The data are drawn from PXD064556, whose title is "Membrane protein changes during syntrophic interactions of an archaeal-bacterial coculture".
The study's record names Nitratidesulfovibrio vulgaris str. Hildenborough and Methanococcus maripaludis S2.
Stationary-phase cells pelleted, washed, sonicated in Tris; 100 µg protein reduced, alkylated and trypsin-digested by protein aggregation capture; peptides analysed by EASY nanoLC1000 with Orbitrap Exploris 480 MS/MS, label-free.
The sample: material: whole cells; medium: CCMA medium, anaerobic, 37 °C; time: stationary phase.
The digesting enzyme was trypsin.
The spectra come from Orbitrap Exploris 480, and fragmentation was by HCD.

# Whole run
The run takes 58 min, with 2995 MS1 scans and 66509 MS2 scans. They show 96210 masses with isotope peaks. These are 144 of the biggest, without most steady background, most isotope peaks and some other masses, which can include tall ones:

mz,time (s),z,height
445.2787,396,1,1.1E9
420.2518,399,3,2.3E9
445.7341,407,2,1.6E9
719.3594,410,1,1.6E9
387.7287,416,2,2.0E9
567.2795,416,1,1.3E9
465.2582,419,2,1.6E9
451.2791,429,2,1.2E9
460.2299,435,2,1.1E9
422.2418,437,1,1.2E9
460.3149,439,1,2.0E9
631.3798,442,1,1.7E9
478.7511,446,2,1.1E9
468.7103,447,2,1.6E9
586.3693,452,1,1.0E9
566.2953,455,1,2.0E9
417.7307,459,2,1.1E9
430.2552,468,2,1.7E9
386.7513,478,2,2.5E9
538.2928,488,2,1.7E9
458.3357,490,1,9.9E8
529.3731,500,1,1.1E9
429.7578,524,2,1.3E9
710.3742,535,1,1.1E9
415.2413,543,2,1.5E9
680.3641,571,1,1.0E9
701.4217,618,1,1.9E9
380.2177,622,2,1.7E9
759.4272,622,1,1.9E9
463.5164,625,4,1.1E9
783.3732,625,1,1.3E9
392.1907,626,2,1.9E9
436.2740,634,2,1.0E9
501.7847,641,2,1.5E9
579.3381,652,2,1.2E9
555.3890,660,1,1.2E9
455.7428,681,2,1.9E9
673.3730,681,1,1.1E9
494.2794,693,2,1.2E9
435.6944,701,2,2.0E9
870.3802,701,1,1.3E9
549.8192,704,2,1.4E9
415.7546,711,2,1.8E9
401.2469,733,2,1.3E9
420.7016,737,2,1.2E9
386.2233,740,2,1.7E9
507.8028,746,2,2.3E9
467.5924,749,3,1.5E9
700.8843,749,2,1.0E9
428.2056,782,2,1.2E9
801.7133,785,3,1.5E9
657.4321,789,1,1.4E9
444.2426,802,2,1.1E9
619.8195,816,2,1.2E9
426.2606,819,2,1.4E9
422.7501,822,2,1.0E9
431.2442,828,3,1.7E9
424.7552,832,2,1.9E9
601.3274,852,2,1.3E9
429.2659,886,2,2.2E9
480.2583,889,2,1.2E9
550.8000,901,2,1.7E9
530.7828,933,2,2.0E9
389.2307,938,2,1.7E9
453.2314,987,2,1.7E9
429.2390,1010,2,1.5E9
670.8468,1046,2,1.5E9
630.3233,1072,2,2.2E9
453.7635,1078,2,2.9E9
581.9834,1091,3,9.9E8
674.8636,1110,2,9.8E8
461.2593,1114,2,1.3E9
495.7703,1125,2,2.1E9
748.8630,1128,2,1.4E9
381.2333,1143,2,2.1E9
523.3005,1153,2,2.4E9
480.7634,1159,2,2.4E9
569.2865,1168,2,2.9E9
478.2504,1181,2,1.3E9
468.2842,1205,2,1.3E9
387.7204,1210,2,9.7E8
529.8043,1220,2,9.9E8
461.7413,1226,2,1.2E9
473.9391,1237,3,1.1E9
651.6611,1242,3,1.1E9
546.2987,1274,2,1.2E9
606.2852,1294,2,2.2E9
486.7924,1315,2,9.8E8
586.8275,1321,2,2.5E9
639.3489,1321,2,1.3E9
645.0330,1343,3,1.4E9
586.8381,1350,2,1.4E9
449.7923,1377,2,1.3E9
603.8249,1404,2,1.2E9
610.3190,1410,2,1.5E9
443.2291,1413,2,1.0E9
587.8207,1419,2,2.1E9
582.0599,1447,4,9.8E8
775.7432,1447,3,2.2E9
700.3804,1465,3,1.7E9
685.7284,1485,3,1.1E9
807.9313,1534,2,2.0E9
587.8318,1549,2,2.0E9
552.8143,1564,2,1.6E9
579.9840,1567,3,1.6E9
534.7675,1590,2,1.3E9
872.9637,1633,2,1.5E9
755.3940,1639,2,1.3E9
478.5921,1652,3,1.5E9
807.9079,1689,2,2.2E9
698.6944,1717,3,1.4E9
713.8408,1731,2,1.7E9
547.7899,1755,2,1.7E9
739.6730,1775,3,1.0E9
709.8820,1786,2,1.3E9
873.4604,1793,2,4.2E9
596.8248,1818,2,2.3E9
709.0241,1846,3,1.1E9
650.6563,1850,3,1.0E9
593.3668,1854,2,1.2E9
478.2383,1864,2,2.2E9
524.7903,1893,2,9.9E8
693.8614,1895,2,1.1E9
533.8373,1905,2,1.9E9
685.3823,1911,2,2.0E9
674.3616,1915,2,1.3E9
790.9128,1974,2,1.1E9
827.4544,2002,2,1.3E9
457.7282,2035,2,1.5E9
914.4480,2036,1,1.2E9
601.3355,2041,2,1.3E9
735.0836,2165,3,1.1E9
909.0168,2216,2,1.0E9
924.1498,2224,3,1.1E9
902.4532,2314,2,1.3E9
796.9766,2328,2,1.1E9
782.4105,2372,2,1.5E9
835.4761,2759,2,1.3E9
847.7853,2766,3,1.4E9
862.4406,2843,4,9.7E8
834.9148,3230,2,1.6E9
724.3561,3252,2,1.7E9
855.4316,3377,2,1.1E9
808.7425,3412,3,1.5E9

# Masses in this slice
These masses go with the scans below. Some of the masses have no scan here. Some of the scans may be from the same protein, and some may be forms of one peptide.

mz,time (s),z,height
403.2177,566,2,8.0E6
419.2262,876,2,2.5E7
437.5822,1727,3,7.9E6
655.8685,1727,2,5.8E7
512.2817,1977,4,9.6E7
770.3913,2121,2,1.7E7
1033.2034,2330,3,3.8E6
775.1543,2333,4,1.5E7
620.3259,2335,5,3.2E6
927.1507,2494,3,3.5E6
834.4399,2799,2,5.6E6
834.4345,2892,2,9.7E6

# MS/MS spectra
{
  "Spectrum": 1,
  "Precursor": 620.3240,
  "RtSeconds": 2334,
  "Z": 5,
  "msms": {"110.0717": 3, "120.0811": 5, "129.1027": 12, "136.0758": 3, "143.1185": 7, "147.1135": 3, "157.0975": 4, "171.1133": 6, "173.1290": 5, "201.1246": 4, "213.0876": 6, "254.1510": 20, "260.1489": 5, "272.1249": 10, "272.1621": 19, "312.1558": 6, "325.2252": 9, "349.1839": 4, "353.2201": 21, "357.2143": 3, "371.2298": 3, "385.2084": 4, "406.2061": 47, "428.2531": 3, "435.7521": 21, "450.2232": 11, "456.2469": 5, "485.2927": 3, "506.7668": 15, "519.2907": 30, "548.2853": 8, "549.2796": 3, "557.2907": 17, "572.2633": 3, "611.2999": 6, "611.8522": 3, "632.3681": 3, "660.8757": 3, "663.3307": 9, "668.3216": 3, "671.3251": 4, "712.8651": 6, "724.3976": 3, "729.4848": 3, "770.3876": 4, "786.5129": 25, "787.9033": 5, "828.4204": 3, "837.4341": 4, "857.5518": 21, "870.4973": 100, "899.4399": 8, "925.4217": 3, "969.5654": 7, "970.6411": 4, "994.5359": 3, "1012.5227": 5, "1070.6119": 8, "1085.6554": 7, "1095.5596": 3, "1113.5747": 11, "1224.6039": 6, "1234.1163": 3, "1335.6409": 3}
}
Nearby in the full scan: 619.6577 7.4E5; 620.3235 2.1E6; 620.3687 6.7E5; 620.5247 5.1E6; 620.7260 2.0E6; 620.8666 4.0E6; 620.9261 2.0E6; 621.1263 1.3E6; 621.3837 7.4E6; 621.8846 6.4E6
Leading candidate: YRHDVVELTPDVVSDIHQFGGTILGSSR, 0.99
From: ATP-dependent 6-phosphofructokinase (pfkA, Q72AD6, Nitratidesulfovibrio vulgaris)
What each peak is: 406.2061: y4; 519.2907: y5; 557.2907: b9^2; 506.7668: b8^2; 1113.5747: b9; 450.2232: b7^2; 663.3307: b11^2; 548.2853: b9-H2O^2; 899.4399: b7; 1224.6039: b22-H2O^2; 712.8651: b12^2; 312.1558: internal-PDV; 1012.5227: b8; 787.9033: y15^2; 260.1489: y5^2; 120.0811: imm. F; 671.3251: b5; 349.1839: y3; 837.4341: y16^2; 994.5359: y10; 136.0758: imm. Y; 110.0717: imm. H; 1095.5596: b9-H2O; 572.2633: b4
Likely co-fragmented peptide: GLTVPDVIDAIK, charge 2, m/z 620.86; its peaks: 147.1135: y1; 171.1133: b2; 272.1621: b3; 371.2298: b4; 870.4973: y8; 969.5654: y9; 1070.6119: y10

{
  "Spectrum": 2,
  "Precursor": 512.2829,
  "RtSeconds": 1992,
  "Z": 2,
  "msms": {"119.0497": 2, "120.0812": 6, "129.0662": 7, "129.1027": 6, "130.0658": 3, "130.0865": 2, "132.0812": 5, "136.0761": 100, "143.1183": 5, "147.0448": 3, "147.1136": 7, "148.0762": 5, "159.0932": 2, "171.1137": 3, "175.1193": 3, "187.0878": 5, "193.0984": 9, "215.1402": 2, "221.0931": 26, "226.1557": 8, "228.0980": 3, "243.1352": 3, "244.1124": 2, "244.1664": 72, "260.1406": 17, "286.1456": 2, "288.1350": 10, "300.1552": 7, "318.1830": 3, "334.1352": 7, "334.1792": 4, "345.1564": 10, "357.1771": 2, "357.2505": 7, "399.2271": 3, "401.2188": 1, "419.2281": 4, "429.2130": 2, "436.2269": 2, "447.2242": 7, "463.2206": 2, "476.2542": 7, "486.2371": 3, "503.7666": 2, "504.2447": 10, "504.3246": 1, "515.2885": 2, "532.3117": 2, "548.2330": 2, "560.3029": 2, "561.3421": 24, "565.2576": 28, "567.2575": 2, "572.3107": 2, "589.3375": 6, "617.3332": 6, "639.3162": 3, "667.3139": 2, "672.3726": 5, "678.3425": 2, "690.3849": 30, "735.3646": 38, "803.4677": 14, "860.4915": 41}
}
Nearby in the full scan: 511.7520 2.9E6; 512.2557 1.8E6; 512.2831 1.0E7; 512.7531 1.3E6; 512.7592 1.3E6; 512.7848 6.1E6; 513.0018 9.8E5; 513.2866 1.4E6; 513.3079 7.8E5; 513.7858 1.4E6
Leading candidate: YGLEGFIPK, 0.99
From: ATP-dependent 6-phosphofructokinase (pfkA, Q72AD6, Nitratidesulfovibrio vulgaris)
What each peak is: 136.0761: imm. Y; 244.1664: y2; 860.4915: y8; 690.3849: y6; 221.0931: b2; 561.3421: y5; 803.4677: y7; 193.0984: a2; 226.1557: y2-H2O; 147.1136: y1; 447.2242: internal-LEGF; 300.1552: internal-GLE; 357.2505: y3; 129.1027: y1-H2O; 120.0812: imm. F; 143.1183: internal-GL-CO; 672.3726: y6-H2O; 334.1792: b3; 243.1352: internal-LE; 639.3162: a6; 318.1830: internal-GFI; 171.1137: internal-GL; 215.1402: internal-LE-CO; 503.7666: precursor-NH3^2; 130.0865: y1-NH3; 463.2206: b4; 667.3139: b6; 357.1771: internal-GLEG; 504.3246: y4

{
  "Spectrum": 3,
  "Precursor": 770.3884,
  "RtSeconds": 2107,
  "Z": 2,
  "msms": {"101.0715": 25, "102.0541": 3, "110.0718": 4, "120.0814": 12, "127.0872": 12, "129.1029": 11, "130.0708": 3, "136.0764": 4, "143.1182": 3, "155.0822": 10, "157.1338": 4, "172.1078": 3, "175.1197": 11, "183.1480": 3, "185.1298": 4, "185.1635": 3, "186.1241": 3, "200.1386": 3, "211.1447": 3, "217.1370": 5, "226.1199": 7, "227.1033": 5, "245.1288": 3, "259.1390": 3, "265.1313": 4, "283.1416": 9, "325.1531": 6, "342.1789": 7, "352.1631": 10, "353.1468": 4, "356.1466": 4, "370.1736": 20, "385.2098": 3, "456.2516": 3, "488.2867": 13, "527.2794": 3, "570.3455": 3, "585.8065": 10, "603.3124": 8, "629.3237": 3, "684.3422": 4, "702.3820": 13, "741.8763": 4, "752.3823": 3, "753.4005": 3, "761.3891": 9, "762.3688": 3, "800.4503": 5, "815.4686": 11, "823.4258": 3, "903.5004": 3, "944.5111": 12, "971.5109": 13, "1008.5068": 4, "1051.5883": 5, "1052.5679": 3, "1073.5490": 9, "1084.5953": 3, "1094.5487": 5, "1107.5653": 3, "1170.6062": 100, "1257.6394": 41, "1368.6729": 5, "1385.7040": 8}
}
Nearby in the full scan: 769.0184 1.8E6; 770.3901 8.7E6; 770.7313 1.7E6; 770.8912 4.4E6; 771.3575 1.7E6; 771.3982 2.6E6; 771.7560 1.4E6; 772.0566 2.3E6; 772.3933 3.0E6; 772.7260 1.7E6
Leading candidate: GPQSPEEIVDALER, 0.99
From: ATP-dependent 6-phosphofructokinase (pfkA, Q72AD6, Nitratidesulfovibrio vulgaris)
What each peak is: 1170.6062: y10; 1257.6394: y11; 101.0715: imm. Q; 370.1736: b4; 488.2867: y4; 702.3820: y6; 944.5111: y8; 127.0872: a2; 815.4686: y7; 175.1197: y1; 155.0822: b2; 585.8065: y10^2; 352.1631: b4-H2O; 761.3891: precursor-H2O^2; 283.1416: b3; 1073.5490: y9; 603.3124: y5; 1385.7040: y12; 342.1789: a4; 226.1199: internal-PQ; 1368.6729: y12-NH3; 227.1033: internal-PE; 353.1468: b4-NH3; 157.1338: internal-AL-CO; 265.1313: b3-H2O; 356.1466: internal-PEE; 741.8763: y13^2; 185.1298: internal-AL; 684.3422: y12-H2O^2; 102.0541: imm. E; 629.3237: y11^2

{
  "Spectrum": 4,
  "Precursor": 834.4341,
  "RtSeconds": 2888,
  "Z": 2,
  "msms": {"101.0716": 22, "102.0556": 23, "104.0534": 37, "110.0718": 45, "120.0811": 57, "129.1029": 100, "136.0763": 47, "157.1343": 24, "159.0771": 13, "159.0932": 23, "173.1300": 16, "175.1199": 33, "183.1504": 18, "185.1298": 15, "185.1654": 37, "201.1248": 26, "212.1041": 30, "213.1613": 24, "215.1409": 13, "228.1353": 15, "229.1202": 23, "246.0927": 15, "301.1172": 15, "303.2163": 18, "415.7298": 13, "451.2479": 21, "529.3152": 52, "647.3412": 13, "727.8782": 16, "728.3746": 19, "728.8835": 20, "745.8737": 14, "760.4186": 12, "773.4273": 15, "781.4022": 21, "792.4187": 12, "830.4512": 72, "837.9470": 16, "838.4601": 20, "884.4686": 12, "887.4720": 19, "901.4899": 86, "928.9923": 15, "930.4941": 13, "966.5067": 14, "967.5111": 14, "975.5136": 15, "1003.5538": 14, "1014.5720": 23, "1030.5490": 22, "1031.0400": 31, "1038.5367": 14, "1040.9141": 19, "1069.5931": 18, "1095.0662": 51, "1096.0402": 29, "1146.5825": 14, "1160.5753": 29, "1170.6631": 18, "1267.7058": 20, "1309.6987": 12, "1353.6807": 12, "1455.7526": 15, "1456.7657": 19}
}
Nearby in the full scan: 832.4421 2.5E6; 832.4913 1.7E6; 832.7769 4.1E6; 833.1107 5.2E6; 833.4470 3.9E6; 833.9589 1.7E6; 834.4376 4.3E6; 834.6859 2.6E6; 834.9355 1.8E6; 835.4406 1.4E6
Leading candidate: MNISALFMIGGDGTLK, 0.90
From: ATP-dependent 6-phosphofructokinase (pfkA, Q72AD6, Nitratidesulfovibrio vulgaris)
What each peak is: 129.1029: y1-H2O; 120.0811: imm. F; 104.0534: imm. M; 246.0927: b2; 1038.5367: y10; 647.3412: y7; 760.4186: y8; 1309.6987: y13
Likely co-fragmented peptide: EVVEDVLREFHHALVTGQEMIAGGQDAVKR, charge 4, m/z 834.18; its peaks: 175.1199: y1; 229.1202: b2; 303.2163: y2; 773.4273: y7; 830.4512: y8; 901.4899: y9; 1014.5720: y10

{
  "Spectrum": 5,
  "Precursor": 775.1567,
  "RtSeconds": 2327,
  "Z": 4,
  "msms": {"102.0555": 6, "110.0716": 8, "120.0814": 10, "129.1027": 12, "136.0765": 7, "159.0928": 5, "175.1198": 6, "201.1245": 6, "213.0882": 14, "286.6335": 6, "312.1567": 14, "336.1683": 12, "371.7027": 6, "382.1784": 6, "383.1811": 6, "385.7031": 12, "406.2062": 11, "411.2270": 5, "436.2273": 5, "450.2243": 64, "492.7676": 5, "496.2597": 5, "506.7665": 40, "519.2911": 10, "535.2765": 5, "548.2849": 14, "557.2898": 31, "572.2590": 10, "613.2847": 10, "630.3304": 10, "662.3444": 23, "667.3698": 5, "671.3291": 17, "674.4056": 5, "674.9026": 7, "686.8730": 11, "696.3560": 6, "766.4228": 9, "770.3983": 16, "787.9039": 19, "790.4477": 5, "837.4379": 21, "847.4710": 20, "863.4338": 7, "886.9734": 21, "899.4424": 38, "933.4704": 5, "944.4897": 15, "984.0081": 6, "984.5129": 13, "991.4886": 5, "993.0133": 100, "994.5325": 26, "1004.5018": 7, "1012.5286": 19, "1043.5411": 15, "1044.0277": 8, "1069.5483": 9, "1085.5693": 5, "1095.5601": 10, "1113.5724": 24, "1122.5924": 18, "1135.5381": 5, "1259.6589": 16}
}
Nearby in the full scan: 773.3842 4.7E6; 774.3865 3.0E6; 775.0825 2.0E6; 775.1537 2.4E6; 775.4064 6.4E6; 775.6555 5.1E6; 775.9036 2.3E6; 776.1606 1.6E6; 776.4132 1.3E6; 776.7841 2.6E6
Same neutral mass as scan 1, at another charge and at about the same time. The peaks in common include that scan's b8^2, b9, b9^2, y4, y5, y10, y15^2 and y16^2.
Leading candidate: YRHDVVELTPDVVSDIHQFGGTILGSSR, 0.99
From: ATP-dependent 6-phosphofructokinase (pfkA, Q72AD6, Nitratidesulfovibrio vulgaris)
What each peak is: 993.0133: y19^2; 450.2243: b7^2; 506.7665: b8^2; 899.4424: b7; 557.2898: b9^2; 994.5325: y10; 1113.5724: b9; 662.3444: y19^3; 837.4379: y16^2; 886.9734: y17^2; 847.4710: y9; 1012.5286: b8; 787.9039: y15^2; 1122.5924: y11; 671.3291: b5; 770.3983: b6; 1259.6589: y12; 944.4897: y18^2; 1043.5411: y20^2; 213.0882: internal-PD; 312.1567: internal-PDV; 548.2849: b9-H2O^2; 984.5129: y19-H2O^2 13C; 336.1683: b5^2; 385.7031: b6^2; 686.8730: y13^2; 406.2062: y4; 572.2590: b4; 630.3304: y12^2; 613.2847: internal-PDVVSD; 1095.5601: b9-H2O; 519.2911: y5; 120.0814: imm. F; 110.0716: imm. H; 1044.0277: b18-NH3^2; 863.4338: b15^2; 136.0765: imm. Y; 984.0081: y19-H2O^2; 286.6335: b4^2; 175.1198: y1; 102.0555: imm. E; 790.4477: y8; 411.2270: internal-PDVV

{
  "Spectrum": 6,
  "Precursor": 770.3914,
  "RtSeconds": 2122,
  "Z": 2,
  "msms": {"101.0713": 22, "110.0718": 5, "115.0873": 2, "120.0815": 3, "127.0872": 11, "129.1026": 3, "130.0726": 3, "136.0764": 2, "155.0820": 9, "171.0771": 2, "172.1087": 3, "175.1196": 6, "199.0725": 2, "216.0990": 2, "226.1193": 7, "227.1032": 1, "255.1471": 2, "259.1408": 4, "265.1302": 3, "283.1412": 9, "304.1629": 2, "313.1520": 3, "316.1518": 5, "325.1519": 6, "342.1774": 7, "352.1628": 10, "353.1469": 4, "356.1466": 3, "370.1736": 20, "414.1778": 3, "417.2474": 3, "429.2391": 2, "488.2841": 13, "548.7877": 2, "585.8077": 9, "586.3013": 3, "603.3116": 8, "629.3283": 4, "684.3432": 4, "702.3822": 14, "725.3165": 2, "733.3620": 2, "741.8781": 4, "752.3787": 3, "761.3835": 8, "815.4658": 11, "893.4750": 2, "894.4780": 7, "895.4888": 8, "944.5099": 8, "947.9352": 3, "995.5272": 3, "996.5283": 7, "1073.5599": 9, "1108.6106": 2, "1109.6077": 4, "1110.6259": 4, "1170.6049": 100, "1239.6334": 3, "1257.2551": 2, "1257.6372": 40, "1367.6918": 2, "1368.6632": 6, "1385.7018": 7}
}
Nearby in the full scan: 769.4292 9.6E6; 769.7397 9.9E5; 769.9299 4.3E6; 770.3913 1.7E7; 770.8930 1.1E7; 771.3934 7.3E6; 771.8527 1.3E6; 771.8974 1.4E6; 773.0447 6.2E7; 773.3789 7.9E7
Same precursor as scan 3 and at about the same time. Shared peaks include scan 3's y8, y9, y10, y10^2, y11, y11^2, y12 and y13^2.
Leading candidate: GPQSPEEIVDALER, 0.99
From: ATP-dependent 6-phosphofructokinase (pfkA, Q72AD6, Nitratidesulfovibrio vulgaris)
What each peak is: 1170.6049: y10; 1257.6372: y11; 101.0713: imm. Q; 370.1736: b4; 702.3822: y6; 488.2841: y4; 127.0872: a2; 815.4658: y7; 352.1628: b4-H2O; 155.0820: b2; 283.1412: b3; 585.8077: y10^2; 1073.5599: y9; 603.3116: y5; 944.5099: y8; 761.3835: precursor-H2O^2; 226.1193: internal-PQ; 342.1774: a4; 1385.7018: y12; 175.1196: y1; 1368.6632: y12-NH3; 353.1469: b4-NH3; 741.8781: y13^2; 684.3432: y12-H2O^2; 629.3283: y11^2; 265.1302: b3-H2O; 356.1466: internal-PEE; 313.1520: internal-PQS; 1239.6334: y11-H2O; 417.2474: y3; 216.0990: internal-QS; 733.3620: y13-NH3^2; 1367.6918: y12-H2O; 725.3165: b7; 304.1629: y2; 255.1471: a3; 227.1032: internal-PE

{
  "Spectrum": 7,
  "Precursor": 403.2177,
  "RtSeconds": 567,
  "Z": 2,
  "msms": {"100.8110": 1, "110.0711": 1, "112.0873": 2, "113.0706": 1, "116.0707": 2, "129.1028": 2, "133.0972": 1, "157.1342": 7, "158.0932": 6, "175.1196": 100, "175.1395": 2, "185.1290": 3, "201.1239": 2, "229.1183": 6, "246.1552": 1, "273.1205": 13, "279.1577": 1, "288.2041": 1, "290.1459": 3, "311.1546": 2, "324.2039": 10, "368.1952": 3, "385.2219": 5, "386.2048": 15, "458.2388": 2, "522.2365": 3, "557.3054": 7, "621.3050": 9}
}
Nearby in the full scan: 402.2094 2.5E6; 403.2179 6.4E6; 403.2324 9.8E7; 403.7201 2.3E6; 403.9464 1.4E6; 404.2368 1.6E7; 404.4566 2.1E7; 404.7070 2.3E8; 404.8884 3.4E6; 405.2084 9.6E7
Leading candidate: AIVM[Oxidation]EAR, 0.95
From: ATP-dependent 6-phosphofructokinase (pfkA, Q72AD6, Nitratidesulfovibrio vulgaris)
What each peak is: 175.1196: y1; 621.3050: y5; 557.3054: y5-CH4SO; 157.1342: a2; 158.0932: y1-NH3; 522.2365: y4; 185.1290: b2; 311.1546: y5^2; 112.0873: imm. R-NH3; 458.2388: y4-CH4SO; 246.1552: y2; 279.1577: y5-CH4SO^2

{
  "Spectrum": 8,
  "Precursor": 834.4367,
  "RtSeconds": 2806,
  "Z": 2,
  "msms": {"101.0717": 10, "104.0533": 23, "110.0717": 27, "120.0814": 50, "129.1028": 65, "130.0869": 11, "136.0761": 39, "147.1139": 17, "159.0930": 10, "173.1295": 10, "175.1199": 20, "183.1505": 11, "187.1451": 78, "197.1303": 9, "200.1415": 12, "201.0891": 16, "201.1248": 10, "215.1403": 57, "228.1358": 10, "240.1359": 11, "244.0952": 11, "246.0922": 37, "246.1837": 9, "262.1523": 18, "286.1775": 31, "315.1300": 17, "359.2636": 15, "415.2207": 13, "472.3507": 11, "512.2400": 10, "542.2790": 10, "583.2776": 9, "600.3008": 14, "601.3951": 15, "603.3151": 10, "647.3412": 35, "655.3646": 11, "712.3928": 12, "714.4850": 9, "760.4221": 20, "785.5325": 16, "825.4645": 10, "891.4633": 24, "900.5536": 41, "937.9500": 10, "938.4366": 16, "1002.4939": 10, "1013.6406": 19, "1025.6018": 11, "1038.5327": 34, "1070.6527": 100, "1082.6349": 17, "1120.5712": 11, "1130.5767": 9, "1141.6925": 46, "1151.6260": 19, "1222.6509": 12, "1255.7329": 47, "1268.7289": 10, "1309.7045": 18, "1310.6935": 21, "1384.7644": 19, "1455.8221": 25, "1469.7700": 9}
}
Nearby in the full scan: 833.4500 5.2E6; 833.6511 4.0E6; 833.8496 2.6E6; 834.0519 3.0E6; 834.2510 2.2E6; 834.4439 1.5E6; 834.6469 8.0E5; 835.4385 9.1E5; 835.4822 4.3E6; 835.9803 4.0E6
Same precursor as scan 4. The peaks in common include scan 4's b2, y7, y8, y10 and y13.
Leading candidate: MNISALFMIGGDGTLK, 0.99
From: ATP-dependent 6-phosphofructokinase (pfkA, Q72AD6, Nitratidesulfovibrio vulgaris)
What each peak is: 129.1028: y1-H2O; 120.0814: imm. F; 246.0922: b2; 647.3412: y7; 1038.5327: y10; 891.4633: y9; 104.0533: imm. M; 760.4221: y8; 1151.6260: y11; 1309.7045: y13; 147.1139: y1; 1222.6509: y12; 130.0869: y1-NH3; 228.1358: internal-IGG; 603.3151: y12-NH3^2

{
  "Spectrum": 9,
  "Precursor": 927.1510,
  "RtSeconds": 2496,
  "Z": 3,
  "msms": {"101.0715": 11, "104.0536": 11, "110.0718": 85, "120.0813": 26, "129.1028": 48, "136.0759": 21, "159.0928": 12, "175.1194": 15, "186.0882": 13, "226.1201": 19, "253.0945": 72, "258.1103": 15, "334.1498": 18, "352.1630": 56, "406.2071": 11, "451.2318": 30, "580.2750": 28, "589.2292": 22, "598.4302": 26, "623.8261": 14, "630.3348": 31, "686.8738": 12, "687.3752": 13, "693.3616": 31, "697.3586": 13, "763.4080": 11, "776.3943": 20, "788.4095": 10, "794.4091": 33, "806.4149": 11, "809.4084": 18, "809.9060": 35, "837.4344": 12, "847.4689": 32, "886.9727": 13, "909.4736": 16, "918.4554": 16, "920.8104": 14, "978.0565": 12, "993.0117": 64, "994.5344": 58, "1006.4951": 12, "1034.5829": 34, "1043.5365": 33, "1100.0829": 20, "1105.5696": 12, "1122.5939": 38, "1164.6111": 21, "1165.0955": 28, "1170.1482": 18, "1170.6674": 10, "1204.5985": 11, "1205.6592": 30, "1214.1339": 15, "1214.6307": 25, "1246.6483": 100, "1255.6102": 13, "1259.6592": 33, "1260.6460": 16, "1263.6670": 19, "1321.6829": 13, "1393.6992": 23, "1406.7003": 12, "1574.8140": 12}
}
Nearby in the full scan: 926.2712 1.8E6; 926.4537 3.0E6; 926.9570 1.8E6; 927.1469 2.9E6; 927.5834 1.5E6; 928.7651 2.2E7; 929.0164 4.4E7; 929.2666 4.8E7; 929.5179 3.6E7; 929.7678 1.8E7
Leading candidate: HDVVELTPDVVSDIHQFGGTILGSSR selected as M+1, 0.99
From: ATP-dependent 6-phosphofructokinase (pfkA, Q72AD6, Nitratidesulfovibrio vulgaris)
What each peak is: 110.0718: imm. H; 253.0945: b2; 993.0117: y19^2; 994.5344: y10; 352.1630: b3; 1122.5939: y11; 794.4091: b7; 1259.6592: y12; 1043.5365: y20^2; 847.4689: y9; 630.3348: y12^2; 693.3616: b6; 451.2318: b4; 580.2750: b5; 120.0813: imm. F; 1214.6307: y23^2 13C; 1164.6111: y22^2; 776.3943: b7-H2O; 1100.0829: y21^2; 226.1201: b4^2; 1263.6670: y24^2; 334.1498: b3-H2O; 175.1194: y1; 1214.1339: y23^2; 920.8104: precursor-H2O^3; 886.9727: y17^2; 687.3752: y13^2 13C; 1105.5696: b10; 1574.8140: y15; 1006.4951: b9; 837.4344: y16^2; 1406.7003: b13; 686.8738: y13^2; 101.0715: imm. Q; 406.2071: y4

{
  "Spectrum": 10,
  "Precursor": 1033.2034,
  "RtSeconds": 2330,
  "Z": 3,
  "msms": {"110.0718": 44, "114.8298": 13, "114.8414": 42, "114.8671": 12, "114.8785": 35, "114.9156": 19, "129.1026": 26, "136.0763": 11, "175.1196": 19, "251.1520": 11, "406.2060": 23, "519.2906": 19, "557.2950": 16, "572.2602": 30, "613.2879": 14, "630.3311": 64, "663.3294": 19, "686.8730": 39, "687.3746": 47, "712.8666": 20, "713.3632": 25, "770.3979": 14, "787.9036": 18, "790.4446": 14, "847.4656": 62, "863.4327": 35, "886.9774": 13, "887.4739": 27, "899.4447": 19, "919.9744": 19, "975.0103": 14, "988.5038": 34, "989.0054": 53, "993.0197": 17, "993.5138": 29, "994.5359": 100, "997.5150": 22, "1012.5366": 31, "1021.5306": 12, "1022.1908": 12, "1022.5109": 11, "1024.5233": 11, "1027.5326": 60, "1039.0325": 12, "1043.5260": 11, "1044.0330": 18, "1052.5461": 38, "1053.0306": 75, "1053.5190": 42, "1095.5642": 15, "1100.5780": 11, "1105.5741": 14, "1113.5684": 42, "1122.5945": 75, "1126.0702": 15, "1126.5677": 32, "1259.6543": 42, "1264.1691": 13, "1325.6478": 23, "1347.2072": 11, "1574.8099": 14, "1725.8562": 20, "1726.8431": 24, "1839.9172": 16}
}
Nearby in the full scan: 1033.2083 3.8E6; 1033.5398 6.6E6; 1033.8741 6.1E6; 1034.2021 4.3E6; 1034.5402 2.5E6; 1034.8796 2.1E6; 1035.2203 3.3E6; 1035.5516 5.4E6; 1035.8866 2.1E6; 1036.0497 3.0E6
Same neutral mass as scan 1, at another charge and at about the same time. Shared peaks include scan 1's b9, b9^2, b11^2, b12^2, y4, y5, y10 and y15^2.
Leading candidate: YRHDVVELTPDVVSDIHQFGGTILGSSR, 0.99
From: ATP-dependent 6-phosphofructokinase (pfkA, Q72AD6, Nitratidesulfovibrio vulgaris)
What each peak is: 994.5359: y10; 1122.5945: y11; 630.3311: y12^2; 847.4656: y9; 1027.5326: precursor-NH3^3; 989.0054: b17^2 13C; 687.3746: y13^2 13C; 110.0718: imm. H; 1113.5684: b9; 1259.6543: y12; 686.8730: y13^2; 1052.5461: b18^2; 863.4327: b15^2; 988.5038: b17^2; 1126.5677: b19^2 13C; 1012.5366: b8; 572.2602: b4; 993.5138: y19^2 13C; 887.4739: y17^2 13C; 713.3632: b12^2 13C; 1325.6478: b11; 406.2060: y4; 1725.8562: b15; 712.8666: b12^2; 175.1196: y1; 663.3294: b11^2; 519.2906: y5; 899.4447: b7; 919.9744: b16^2; 1044.0330: y20^2 13C; 787.9036: y15^2; 993.0197: y19^2; 557.2950: b9^2; 1126.0702: b19^2; 1095.5642: b9-H2O; 613.2879: internal-PDVVSD; 1105.5741: y11-NH3; 770.3979: b6; 1574.8099: y15; 790.4446: y8; 886.9774: y17^2; 1043.5260: y20^2; 251.1520: internal-IH; 136.0763: imm. Y

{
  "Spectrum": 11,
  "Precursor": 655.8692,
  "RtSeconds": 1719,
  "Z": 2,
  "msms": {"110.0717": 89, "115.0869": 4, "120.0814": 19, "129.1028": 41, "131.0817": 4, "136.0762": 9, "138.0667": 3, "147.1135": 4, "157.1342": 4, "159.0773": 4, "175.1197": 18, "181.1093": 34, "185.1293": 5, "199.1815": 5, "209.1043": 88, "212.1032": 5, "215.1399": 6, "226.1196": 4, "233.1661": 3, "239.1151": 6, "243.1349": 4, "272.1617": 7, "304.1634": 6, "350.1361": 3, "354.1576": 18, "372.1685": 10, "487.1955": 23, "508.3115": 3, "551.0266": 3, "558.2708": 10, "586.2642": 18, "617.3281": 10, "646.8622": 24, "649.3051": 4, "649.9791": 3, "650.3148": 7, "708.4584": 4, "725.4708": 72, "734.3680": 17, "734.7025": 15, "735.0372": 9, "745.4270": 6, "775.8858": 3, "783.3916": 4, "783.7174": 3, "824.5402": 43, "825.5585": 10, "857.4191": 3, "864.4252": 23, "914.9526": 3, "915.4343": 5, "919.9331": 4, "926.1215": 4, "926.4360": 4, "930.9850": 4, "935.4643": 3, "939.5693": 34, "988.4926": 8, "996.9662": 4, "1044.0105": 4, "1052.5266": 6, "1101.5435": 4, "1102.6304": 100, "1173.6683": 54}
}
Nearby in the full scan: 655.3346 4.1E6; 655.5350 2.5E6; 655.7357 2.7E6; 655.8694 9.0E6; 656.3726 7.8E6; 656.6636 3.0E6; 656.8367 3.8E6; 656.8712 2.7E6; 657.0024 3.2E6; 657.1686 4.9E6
Leading candidate: HAYDVPAVLGIR, 0.99
From: ATP-dependent 6-phosphofructokinase (pfkA, Q72AD6, Nitratidesulfovibrio vulgaris)
What each peak is: 1102.6304: y10; 110.0717: imm. H; 209.1043: b2; 725.4708: y7; 1173.6683: y11; 824.5402: y8; 939.5693: y9; 181.1093: a2; 646.8622: precursor-H2O^2; 487.1955: b4; 175.1197: y1; 586.2642: b5; 354.1576: b3-H2O; 558.2708: a5; 372.1685: b3; 136.0762: imm. Y; 350.1361: internal-AYD

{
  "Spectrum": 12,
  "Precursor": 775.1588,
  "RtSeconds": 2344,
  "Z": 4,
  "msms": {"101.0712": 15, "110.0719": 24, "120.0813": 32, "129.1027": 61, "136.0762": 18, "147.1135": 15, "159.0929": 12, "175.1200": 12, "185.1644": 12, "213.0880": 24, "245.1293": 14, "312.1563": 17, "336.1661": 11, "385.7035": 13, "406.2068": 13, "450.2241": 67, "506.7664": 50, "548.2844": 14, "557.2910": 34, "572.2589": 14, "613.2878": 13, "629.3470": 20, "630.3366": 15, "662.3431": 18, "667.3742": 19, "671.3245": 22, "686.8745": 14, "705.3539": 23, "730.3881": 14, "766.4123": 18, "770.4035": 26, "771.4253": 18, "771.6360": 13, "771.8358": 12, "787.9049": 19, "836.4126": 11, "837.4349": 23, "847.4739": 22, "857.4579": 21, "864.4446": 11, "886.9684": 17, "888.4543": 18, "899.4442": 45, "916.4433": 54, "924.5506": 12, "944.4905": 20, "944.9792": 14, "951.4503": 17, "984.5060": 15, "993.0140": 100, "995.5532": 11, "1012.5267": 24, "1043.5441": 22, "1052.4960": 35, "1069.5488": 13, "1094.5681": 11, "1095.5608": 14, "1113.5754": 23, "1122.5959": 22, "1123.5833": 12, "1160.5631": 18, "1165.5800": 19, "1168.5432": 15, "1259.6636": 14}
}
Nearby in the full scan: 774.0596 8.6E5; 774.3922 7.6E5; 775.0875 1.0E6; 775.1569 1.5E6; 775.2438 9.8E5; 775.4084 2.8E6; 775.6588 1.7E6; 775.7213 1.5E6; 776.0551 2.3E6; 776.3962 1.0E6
Same precursor as scan 5 and at about the same time. Recurring here: that scan's y13^2, y15^2, y16^2, y17^2, y18^2, y19^2, y19^3 and y20^2.
Leading candidate: YRHDVVELTPDVVSDIHQFGGTILGSSR, 0.90
From: ATP-dependent 6-phosphofructokinase (pfkA, Q72AD6, Nitratidesulfovibrio vulgaris)
What each peak is: 993.0140: y19^2; 450.2241: b7^2; 506.7664: b8^2; 899.4442: b7; 557.2910: b9^2; 120.0813: imm. F; 770.4035: b6; 213.0880: internal-PD; 1012.5267: b8; 110.0719: imm. H; 837.4349: y16^2; 1113.5754: b9; 1122.5959: y11; 671.3245: b5; 847.4739: y9; 1043.5441: y20^2; 944.4905: y18^2; 787.9049: y15^2; 662.3431: y19^3; 136.0762: imm. Y; 886.9684: y17^2; 312.1563: internal-PDV; 630.3366: y12^2; 101.0712: imm. Q; 984.5060: y19-NH3^2; 1095.5608: b9-H2O; 686.8745: y13^2; 245.1293: y2-NH3; 548.2844: b9-H2O^2; 1259.6636: y12; 572.2589: b4; 406.2068: y4; 613.2878: internal-PDVVSD; 385.7035: b6^2; 175.1200: y1; 336.1661: b5^2
Likely co-fragmented peptide: ETERETGIPFITDVQDEFAK, charge 3, m/z 775.72; its peaks: 147.1135: y1; 916.4433: b8; 951.4503: y8; 1052.4960: y9; 1160.5631: b10; 1165.5800: y10

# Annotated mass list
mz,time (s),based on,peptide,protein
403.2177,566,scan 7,AIVM[Oxidation]EAR,pfkA
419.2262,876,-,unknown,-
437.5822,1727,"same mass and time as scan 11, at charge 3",HAYDVPAVLGIR,pfkA
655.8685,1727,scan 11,HAYDVPAVLGIR,pfkA
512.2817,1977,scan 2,YGLEGFIPK,pfkA
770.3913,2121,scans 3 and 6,GPQSPEEIVDALER,pfkA
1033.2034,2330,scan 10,YRHDVVELTPDVVSDIHQFGGTILGSSR,pfkA
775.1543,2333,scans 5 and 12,YRHDVVELTPDVVSDIHQFGGTILGSSR,pfkA
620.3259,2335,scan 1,YRHDVVELTPDVVSDIHQFGGTILGSSR,pfkA
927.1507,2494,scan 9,HDVVELTPDVVSDIHQFGGTILGSSR selected as M+1,pfkA
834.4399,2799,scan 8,MNISALFMIGGDGTLK,pfkA
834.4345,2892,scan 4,MNISALFMIGGDGTLK,pfkA

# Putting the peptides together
- Scans 1, 2, 3, 4, 5, 6, 7, 8, 9, 10, 11 and 12: 7 peptides of ATP-dependent 6-phosphofructokinase (pfkA, Q72AD6, Nitratidesulfovibrio vulgaris). These scans cover residues 97-182 of its 444 residues.